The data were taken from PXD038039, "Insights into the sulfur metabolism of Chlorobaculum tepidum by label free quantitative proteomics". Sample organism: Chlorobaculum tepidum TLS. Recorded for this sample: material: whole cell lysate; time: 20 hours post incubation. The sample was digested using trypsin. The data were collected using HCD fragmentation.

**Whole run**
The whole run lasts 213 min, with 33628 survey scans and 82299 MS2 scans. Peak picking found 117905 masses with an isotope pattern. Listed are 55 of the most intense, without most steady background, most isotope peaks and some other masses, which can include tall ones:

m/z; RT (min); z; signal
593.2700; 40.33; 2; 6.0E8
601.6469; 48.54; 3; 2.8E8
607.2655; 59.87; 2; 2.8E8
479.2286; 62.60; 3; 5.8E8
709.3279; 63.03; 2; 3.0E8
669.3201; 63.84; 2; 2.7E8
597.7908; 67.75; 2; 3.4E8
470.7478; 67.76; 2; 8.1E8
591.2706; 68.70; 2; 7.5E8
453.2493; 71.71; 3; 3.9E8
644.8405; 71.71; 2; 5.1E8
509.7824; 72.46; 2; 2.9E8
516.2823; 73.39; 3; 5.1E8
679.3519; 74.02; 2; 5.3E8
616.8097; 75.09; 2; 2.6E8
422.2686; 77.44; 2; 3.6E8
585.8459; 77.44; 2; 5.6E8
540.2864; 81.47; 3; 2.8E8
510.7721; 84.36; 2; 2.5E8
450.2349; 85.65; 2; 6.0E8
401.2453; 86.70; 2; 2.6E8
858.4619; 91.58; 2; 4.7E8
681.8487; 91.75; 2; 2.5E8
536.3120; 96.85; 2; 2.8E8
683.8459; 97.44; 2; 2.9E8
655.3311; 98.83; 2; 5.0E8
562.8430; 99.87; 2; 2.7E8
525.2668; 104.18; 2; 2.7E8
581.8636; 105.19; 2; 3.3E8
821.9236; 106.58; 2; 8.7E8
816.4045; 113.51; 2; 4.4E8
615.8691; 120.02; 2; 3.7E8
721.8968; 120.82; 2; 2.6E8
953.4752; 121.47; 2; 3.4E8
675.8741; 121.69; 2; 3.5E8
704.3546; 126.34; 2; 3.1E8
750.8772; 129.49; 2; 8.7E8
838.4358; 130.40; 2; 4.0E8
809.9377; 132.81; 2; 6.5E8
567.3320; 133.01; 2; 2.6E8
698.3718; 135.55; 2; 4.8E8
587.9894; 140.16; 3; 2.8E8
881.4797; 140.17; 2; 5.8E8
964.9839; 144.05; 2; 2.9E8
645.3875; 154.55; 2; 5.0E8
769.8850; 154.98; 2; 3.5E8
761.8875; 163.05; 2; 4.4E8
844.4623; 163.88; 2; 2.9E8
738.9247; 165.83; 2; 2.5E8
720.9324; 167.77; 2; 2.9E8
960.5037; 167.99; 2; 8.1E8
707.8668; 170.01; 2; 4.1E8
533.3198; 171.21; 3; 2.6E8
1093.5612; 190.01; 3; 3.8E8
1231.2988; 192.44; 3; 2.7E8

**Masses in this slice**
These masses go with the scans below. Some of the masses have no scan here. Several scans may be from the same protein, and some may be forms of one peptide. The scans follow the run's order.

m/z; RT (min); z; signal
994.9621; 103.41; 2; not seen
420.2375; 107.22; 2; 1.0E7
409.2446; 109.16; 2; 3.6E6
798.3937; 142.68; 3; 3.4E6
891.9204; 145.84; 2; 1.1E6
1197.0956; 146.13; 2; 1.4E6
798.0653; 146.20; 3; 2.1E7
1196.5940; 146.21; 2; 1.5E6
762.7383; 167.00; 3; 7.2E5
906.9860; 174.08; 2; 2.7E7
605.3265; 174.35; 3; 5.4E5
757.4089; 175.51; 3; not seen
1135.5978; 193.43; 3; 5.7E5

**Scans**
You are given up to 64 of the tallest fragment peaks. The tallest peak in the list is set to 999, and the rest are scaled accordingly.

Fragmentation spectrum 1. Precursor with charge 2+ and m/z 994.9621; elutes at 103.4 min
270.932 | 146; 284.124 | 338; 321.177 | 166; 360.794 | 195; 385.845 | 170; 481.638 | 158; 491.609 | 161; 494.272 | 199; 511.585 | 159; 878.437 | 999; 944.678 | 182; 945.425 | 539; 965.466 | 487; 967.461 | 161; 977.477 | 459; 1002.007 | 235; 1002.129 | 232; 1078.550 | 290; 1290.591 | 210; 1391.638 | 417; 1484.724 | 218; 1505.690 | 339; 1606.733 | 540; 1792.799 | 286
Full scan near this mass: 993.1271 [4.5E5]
Best match: VPGETNTD[-18.0106]DLSPASEAFTR
Chance of being right: 0.45
Other candidates: VPGETNTDD[-18.0106]LSPASEAFTR [0.45]
The site of the modification is ambiguous.
Source protein: Aconitate hydratase B (acn, Q8KEY9)
Annotation, taking the likeliest candidate: y8 at 878.437, y15 at 1606.733, y18++ at 945.425, y9 at 965.466, y13 at 1391.638, y14 at 1505.690, int(PGE) at 284.124, y10 at 1078.550, y17 at 1792.799, y12 at 1290.591, y4 at 494.272

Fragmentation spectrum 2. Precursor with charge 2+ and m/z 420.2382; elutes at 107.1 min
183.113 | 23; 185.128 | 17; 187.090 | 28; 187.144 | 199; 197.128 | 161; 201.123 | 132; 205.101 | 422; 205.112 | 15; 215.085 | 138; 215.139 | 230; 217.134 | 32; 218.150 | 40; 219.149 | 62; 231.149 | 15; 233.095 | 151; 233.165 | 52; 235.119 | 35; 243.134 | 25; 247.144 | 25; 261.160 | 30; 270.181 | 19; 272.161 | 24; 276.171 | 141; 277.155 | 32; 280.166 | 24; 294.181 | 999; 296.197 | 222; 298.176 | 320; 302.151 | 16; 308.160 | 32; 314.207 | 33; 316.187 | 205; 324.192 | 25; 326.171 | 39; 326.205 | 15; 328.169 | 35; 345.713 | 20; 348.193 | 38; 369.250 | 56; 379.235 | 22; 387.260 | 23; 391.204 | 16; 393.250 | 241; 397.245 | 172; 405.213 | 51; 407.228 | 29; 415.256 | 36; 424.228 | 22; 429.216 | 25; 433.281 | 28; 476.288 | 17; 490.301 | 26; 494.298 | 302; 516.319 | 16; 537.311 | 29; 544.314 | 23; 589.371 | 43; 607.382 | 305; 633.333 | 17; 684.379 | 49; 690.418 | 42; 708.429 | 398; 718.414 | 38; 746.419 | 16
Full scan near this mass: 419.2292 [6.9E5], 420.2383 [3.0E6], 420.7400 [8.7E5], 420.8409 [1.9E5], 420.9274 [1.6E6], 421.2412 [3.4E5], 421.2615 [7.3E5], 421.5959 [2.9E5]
Best match: MTLTVFK
Chance of being right: 0.99
Source protein: Aconitate hydratase B (acn, Q8KEY9)
Annotation: y2 at 294.181, a2 at 205.101, y6 at 708.429, int(TLT-H2O) at 298.176, y5 at 607.382, y4 at 494.298, y3 at 393.250, int(TL) at 215.139, int(LTV-H2O) at 296.197, int(TLT) at 316.187, int(TL-CO) at 187.144, int(TL-H2O) at 197.128, b2 at 233.095, y2-H2O at 276.171, b2-H2O at 215.085, int(TV) at 201.123, int(VF-CO) at 219.149, y5-H2O at 589.371, y6-H2O at 690.418, int(TVF) at 348.193, int(TLTV) at 415.256, b3-H2O at 328.169, int(LTV) at 314.207, y2-NH3 at 277.155, int(VF) at 247.144, b4-H2O at 429.216, int(TV-H2O) at 183.113, y6-H2O++ at 345.713, y4-H2O at 476.288

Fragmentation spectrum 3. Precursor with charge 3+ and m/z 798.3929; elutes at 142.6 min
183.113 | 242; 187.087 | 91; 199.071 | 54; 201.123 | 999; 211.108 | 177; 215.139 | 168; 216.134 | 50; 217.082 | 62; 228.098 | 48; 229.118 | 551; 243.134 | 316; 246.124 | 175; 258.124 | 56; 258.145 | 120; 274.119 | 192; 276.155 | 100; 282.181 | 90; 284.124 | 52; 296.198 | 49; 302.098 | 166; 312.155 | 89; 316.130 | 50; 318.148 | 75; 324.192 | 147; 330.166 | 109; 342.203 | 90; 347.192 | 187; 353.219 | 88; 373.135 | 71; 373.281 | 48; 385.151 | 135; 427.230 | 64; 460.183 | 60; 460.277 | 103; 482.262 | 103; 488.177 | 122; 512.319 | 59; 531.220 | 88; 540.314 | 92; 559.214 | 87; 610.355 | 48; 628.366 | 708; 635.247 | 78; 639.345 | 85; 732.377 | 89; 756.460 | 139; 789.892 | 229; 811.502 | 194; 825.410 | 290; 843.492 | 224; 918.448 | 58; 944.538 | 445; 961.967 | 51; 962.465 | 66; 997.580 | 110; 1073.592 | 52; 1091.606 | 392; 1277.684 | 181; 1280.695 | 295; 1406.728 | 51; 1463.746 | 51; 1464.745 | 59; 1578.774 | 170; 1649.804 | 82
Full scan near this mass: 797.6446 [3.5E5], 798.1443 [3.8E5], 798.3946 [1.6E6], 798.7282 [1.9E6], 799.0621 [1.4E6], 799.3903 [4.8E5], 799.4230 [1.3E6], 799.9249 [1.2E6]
Best match: EVLESWAN[+0.9840]GEWFTSKPALAEK
Chance of being right: 0.99
Source protein: Aconitate hydratase B (acn, Q8KEY9)
Annotation: a2 at 201.123, y6 at 628.366, b2 at 229.118, y9 at 944.538, y10 at 1091.606, int(LE) at 243.134, y15++ at 825.410, y14++ at 789.892, y8 at 843.492, int(SW) at 274.119, y3 at 347.192, y11 at 1277.684, b2-H2O at 211.108, int(SW-CO) at 246.124, y14 at 1578.774, int(LE-CO) at 215.139, int(N[+0.9840]GE) at 302.098, b3-H2O at 324.192, y7 at 756.460, int(N[+0.9840]GEW) at 488.177, y2-H2O at 258.145, y3-NH3 at 330.166, int(PALAE) at 482.262, y4 at 460.277, y2 at 276.155, b3 at 342.203, int(PAL) at 282.181, y13++ at 732.377, int(PALA) at 353.219, y11++ at 639.345, y15 at 1649.804, int(AN[+0.9840]GE) at 373.135, y17++ M+1 at 962.465, int(ES) at 217.082, int(SWAN[+0.9840]) at 460.183, y13 M+1 at 1464.745, y16++ at 918.448, int(WA) at 258.124, int(ES-H2O) at 199.071, y10-H2O at 1073.592, y17++ at 961.967, y13 at 1463.746, y12 at 1406.728, int(EW) at 316.130, int(SK) at 216.134, y6-H2O at 610.355

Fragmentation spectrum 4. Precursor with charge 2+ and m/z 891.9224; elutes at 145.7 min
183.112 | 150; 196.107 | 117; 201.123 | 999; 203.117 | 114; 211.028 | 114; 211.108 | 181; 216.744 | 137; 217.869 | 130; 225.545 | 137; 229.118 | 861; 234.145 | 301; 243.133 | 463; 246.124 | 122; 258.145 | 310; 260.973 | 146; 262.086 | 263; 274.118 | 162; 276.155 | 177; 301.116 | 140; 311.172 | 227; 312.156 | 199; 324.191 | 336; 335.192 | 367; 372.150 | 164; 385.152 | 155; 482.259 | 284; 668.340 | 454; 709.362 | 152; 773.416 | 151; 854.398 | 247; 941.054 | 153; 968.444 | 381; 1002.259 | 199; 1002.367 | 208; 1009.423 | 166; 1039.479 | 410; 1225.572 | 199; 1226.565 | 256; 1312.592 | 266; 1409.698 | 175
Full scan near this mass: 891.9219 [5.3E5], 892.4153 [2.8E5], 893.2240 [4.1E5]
Relative to scan 3, the neutral mass is about 610.33 Da lighter. The peaks in common include scan 3's b2. Moved by the same mass: that scan's y14 to 968.444 (y8 here), y15 to 1039.479 (y9 here).
Best match: EVLESWANGEWFTSK
Chance of being right: 0.99
Source protein: Aconitate hydratase B (acn, Q8KEY9)
Annotation: a2 at 201.123, b2 at 229.118, int(LE) at 243.133, y5 at 668.340, y9 at 1039.479, y8 at 968.444, y3 at 335.192, b3-H2O at 324.191, y2 at 234.145, y4 at 482.259, y11 at 1312.592, y10 M+1 at 1226.565, y7 at 854.398, y10 at 1225.572, b2-H2O at 211.108, int(ANGE) at 372.150, int(SW) at 274.118, int(NGE) at 301.116, int(SW-CO) at 246.124

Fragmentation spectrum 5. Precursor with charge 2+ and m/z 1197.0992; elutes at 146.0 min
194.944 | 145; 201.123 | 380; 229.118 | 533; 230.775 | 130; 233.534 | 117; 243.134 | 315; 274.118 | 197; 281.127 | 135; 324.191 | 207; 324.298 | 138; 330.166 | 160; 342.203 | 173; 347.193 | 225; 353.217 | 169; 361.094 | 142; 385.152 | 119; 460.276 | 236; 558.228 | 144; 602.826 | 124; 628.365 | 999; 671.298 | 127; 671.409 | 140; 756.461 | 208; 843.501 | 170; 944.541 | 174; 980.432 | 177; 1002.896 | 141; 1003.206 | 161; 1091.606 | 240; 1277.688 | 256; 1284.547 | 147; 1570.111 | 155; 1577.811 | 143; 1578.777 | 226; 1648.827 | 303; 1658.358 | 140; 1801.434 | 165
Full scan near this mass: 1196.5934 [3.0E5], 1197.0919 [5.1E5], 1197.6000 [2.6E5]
Best match: EVLESWANGEWFTSKPALAEK at M+1
Chance of being right: 0.98
Source protein: Aconitate hydratase B (acn, Q8KEY9)
Annotation: y6 at 628.365, b2 at 229.118, a2 at 201.123, int(LE) at 243.134, y15 at 1648.827, y11 at 1277.688, y10 at 1091.606, y4 at 460.276, y3 at 347.193, y7 at 756.461, b3-H2O at 324.191, int(SW) at 274.118, y9 at 944.541, b3 at 342.203, y8 at 843.501, int(PALA) at 353.217, y3-NH3 at 330.166, b11-NH3 at 1284.547, y14 at 1577.811

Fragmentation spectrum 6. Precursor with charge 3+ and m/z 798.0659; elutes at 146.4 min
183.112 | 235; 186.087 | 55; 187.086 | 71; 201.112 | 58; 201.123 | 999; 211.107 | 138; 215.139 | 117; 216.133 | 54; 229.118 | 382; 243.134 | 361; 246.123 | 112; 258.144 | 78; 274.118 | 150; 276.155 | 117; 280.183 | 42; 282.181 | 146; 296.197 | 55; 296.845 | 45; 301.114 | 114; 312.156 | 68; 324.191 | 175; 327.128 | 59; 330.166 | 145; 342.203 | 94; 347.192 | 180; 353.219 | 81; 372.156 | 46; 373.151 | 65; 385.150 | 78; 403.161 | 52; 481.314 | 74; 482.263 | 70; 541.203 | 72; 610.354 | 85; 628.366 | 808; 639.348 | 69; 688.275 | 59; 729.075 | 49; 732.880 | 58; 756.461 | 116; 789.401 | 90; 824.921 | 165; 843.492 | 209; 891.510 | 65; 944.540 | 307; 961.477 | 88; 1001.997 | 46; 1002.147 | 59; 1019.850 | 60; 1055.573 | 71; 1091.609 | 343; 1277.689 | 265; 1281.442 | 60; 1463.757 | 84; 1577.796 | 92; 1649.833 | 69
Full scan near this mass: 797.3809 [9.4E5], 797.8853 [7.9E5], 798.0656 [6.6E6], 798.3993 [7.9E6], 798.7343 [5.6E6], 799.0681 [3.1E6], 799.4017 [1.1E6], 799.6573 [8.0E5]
Against scan 3, the neutral mass is about 0.98 Da lighter. Recurring here: scan 3's y6, y7, y8, y9, y10, y11, y11++ and y13. Moved by the same mass, divided by the ion's charge: scan 3's y14 to 1577.796, y14++ to 789.401, y15++ to 824.921, y17++ to 961.477.
Best match: EVLESWANGEWFTSKPALAEK
Chance of being right: 0.99
Source protein: Aconitate hydratase B (acn, Q8KEY9)
Annotation: a2 at 201.123, y6 at 628.366, b2 at 229.118, int(LE) at 243.134, y10 at 1091.609, y9 at 944.540, y11 at 1277.689, y8 at 843.492, y3 at 347.192, b3-H2O at 324.191, y15++ at 824.921, int(SW) at 274.118, int(PAL) at 282.181, y3-NH3 at 330.166, b2-H2O at 211.107, int(LE-CO) at 215.139, y2 at 276.155, y7 at 756.461, int(NGE) at 301.114, int(SW-CO) at 246.123, b3 at 342.203, y14 at 1577.796, y14++ at 789.401, y17++ at 961.477, y6-H2O at 610.354, y13 at 1463.757, int(PALA) at 353.219, y2-H2O at 258.144, int(ESW-H2O) at 385.150, int(PALAE) at 482.263, y11++ at 639.348, int(GEW) at 373.151, int(AN) at 186.087, int(SK) at 216.133, int(ESW) at 403.161

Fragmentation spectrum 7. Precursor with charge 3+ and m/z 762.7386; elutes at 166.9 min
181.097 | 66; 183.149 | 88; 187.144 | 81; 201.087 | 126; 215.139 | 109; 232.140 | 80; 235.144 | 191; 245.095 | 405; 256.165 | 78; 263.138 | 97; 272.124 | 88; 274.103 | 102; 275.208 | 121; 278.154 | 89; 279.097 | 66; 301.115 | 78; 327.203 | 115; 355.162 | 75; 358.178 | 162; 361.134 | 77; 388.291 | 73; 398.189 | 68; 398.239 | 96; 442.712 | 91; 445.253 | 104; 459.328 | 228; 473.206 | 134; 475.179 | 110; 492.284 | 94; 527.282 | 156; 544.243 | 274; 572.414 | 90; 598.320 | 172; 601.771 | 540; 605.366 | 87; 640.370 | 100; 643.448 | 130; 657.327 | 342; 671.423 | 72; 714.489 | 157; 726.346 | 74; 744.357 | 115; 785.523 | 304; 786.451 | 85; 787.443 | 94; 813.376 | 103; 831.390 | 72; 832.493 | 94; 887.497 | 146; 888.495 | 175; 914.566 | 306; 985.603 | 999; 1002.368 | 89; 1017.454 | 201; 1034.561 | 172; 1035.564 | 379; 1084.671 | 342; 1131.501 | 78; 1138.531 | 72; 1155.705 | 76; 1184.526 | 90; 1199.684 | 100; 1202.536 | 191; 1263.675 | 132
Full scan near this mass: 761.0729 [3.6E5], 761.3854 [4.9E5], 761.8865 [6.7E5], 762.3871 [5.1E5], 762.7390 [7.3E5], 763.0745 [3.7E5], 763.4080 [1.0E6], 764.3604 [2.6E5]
Best match: PM[+15.9949]IDALSSADNAVAEAAALALKK
Chance of being right: 0.98
Source protein: Aconitate hydratase B (acn, Q8KEY9)
Annotation: y10 at 985.603, b2 at 245.095, y11 at 1084.671, b6 at 657.327, y9 at 914.566, y8 at 785.523, b5 at 544.243, y4 at 459.328, b10 at 1017.454, b12 at 1202.536, b3 at 358.178, y7 at 714.489, b4 at 473.206, y6 at 643.448, int(AE) at 201.087, y2 at 275.208, b7 at 744.357, int(AAAL) at 327.203, b8-H2O at 813.376, int(SAD) at 274.103, y5 at 572.414, b12-H2O at 1184.526, int(AEA) at 272.124, int(ADN) at 301.115, int(AAL) at 256.165, b11 at 1131.501, int(SSAD) at 361.134, y12 at 1155.705, b7-H2O at 726.346, y3 at 388.291, b8 at 831.390, b12-CH4SO at 1138.531, b2-CH4SO at 181.097

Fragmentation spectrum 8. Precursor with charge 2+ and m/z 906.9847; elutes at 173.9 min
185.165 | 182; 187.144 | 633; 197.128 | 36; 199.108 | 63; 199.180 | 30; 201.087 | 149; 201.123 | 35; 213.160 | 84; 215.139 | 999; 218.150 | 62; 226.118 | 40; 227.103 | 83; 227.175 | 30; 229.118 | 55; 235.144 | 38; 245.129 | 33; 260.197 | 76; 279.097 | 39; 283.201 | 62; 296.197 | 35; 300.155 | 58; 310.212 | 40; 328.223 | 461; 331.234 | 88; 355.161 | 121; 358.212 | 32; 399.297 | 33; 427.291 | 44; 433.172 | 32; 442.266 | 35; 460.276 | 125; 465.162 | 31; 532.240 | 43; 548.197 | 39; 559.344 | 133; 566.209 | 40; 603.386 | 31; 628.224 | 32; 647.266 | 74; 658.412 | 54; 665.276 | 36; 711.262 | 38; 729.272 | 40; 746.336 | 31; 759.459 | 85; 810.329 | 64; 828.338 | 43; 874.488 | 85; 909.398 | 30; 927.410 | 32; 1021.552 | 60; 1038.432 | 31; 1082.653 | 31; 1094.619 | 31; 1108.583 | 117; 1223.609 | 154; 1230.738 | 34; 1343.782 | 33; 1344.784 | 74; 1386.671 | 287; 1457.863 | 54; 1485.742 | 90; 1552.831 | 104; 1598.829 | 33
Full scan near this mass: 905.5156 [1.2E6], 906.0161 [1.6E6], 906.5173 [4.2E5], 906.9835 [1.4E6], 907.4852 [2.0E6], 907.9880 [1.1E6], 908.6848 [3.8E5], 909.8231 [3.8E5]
Best match: TLLVYDSFDTVVELAK
Chance of being right: 0.99
Source protein: Aconitate hydratase B (acn, Q8KEY9)
Annotation: b2 at 215.139, a2 at 187.144, b3 at 328.223, y12 at 1386.671, int(LV-CO) at 185.165, y11 at 1223.609, y5 at 559.344, y4 at 460.276, y10 at 1108.583, y13 at 1485.742, y3 at 331.234, y8 at 874.488, y7 at 759.459, int(LV) at 213.160, y2 at 218.150, y9 at 1021.552, int(VE) at 229.118, y6 at 658.412, b4 at 427.291, b3-H2O at 310.212, int(YD) at 279.097, b2-H2O at 197.128, y2-NH3 at 201.123, y4-H2O at 442.266, a4 at 399.297, y14 at 1598.829, int(DSFD) at 465.162, int(LL-CO) at 199.180, int(LL) at 227.175

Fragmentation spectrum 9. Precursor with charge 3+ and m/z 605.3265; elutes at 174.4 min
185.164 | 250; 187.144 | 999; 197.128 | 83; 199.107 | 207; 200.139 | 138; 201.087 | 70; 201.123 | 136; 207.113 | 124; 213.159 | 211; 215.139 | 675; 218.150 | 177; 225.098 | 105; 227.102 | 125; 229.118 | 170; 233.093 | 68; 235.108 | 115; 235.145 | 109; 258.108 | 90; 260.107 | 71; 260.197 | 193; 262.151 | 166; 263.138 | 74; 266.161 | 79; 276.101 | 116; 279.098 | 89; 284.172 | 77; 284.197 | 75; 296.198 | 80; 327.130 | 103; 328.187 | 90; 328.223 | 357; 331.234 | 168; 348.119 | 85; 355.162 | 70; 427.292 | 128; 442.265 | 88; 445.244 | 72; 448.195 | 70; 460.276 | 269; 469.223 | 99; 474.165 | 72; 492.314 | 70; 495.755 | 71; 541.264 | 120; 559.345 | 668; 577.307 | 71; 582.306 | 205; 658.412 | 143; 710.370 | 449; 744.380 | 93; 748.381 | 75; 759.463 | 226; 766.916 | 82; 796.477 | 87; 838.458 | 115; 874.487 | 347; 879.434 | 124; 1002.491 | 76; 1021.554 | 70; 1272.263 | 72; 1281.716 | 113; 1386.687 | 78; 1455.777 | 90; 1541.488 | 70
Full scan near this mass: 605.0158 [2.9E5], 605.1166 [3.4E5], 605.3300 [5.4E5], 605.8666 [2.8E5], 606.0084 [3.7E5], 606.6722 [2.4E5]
Best match: TLLVYDSFDTVVELAK at M+1
Chance of being right: 0.99
Source protein: Aconitate hydratase B (acn, Q8KEY9)
Annotation: a2 at 187.144, b2 at 215.139, y5 at 559.345, b3 at 328.223, y8 at 874.487, y4 at 460.276, int(LV-CO) at 185.164, y7 at 759.463, int(LV) at 213.159, y2 at 218.150, int(VE) at 229.118, y3 at 331.234, y6 at 658.412, y2-H2O at 200.139, y2-NH3 at 201.123, b4 at 427.292, int(SF-CO) at 207.113, int(SF) at 235.108, int(VY-CO) at 235.145, int(VVE) at 328.187, int(YD) at 279.098, y4-H2O at 442.265, b2-H2O at 197.128, y12 at 1386.687, int(VY) at 263.138, y9 at 1021.554

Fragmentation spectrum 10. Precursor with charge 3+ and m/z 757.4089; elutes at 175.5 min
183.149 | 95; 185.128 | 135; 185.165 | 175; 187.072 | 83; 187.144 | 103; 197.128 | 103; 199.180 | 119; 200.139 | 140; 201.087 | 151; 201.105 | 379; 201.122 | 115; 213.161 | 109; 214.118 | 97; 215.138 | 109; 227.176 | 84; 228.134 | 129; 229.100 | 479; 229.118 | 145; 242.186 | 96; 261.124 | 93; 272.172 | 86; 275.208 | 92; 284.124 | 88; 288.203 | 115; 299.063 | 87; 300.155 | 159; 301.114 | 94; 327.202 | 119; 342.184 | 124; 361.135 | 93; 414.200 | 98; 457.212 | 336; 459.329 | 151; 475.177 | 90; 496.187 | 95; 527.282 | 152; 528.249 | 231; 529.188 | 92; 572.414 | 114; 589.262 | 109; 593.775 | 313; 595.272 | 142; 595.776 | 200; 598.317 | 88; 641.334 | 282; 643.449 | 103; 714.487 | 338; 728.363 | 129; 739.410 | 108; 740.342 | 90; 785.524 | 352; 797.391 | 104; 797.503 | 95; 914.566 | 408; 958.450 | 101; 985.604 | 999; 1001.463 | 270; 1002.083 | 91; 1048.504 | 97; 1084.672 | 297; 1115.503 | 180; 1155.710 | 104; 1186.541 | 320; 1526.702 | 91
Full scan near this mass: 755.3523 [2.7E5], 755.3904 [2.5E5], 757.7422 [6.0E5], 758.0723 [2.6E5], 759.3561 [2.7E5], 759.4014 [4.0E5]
Against scan 7, the neutral mass is about 15.99 Da lighter. The peaks in common include scan 7's y5, y6, y7, y8, y9, y10, y11 and y12. Moved by the same mass: scan 7's b2 to 229.100, b3 to 342.184, b4 to 457.212, b5 to 528.249, b6 to 641.334.
Best match: PMIDALSSADNAVAEAAALALKK
Chance of being right: 0.99
Source protein: Aconitate hydratase B (acn, Q8KEY9)
Annotation: y10 at 985.604, b2 at 229.100, y9 at 914.566, a2 at 201.105, y8 at 785.524, y7 at 714.487, b4 at 457.212, b12 at 1186.541, y11 at 1084.672, b6 at 641.334, b10 at 1001.463, b5 at 528.249, b11 at 1115.503, int(IDA) at 300.155, int(AE) at 201.087, y4 at 459.329, int(ID) at 229.118, int(AL) at 185.128, b7 at 728.363, b3 at 342.184, int(AAAL) at 327.202, int(LS) at 201.122, y5 at 572.414, y12 at 1155.710, b8-H2O at 797.391, y6 at 643.449, int(AAA) at 214.118, int(LK) at 242.186, int(ADN) at 301.114, int(SSAD) at 361.135, y2 at 275.208, int(DA) at 187.072

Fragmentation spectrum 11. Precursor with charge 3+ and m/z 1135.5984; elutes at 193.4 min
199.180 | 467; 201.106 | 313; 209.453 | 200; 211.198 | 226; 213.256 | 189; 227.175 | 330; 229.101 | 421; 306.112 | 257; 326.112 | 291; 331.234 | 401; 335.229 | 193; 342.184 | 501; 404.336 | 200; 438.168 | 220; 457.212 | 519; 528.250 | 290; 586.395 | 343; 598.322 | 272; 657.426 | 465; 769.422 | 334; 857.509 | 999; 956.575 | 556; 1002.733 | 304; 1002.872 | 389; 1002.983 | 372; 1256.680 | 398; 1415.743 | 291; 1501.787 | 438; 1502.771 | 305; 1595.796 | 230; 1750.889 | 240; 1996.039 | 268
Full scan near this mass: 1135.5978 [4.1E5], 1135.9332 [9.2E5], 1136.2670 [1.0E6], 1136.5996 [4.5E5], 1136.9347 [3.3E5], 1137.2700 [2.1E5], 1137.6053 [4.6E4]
Best match: ILGTM[+15.9949]LGGYNVKPMIDALSSADNAVAEAAALALK
Chance of being right: 0.30
Other candidates: ILGTMLGGYNVKPM[+15.9949]IDALSSADNAVAEAAALALK [0.30]; something else [0.40]
The site of the modification is ambiguous.
Source protein: Aconitate hydratase B (acn, Q8KEY9), if the peptide is right
Annotation, taking the likeliest candidate: y9 at 857.509, y10 at 956.575, int(PMID) at 457.212, int(PMI) at 342.184, a2 at 199.180, y7 at 657.426, y16 at 1501.787, y3 at 331.234, y13 at 1256.680, y6 at 586.395, b2 at 227.175, int(PMIDA) at 528.250, int(GTM[+15.9949]) at 306.112

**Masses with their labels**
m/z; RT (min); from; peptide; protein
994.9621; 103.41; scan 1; VPGETNTD[-18.0106]DLSPASEAFTR (site uncertain); acn
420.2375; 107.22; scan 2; MTLTVFK; acn
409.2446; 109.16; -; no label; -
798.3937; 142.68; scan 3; EVLESWAN[+0.9840]GEWFTSKPALAEK; acn
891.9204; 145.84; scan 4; EVLESWANGEWFTSK; acn
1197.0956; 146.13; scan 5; EVLESWANGEWFTSKPALAEK at M+1; acn
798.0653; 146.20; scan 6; EVLESWANGEWFTSKPALAEK; acn
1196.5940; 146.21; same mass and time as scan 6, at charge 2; EVLESWANGEWFTSKPALAEK; acn
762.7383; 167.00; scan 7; PM[+15.9949]IDALSSADNAVAEAAALALKK; acn
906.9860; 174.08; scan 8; TLLVYDSFDTVVELAK; acn
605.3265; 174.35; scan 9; TLLVYDSFDTVVELAK at M+1; acn
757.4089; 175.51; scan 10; PMIDALSSADNAVAEAAALALKK; acn
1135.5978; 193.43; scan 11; ILGTM[+15.9949]LGGYNVKPMIDALSSADNAVAEAAALALK (only a guess); acn, if the peptide is right

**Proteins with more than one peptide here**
- Scans 1, 2, 3, 4, 5, 6, 7, 8, 9 and 10: 6 peptides of Aconitate hydratase B (acn, Q8KEY9). These scans cover residues 103-141 and 148-194 of its 854 residues. Scan 11 may belong here too.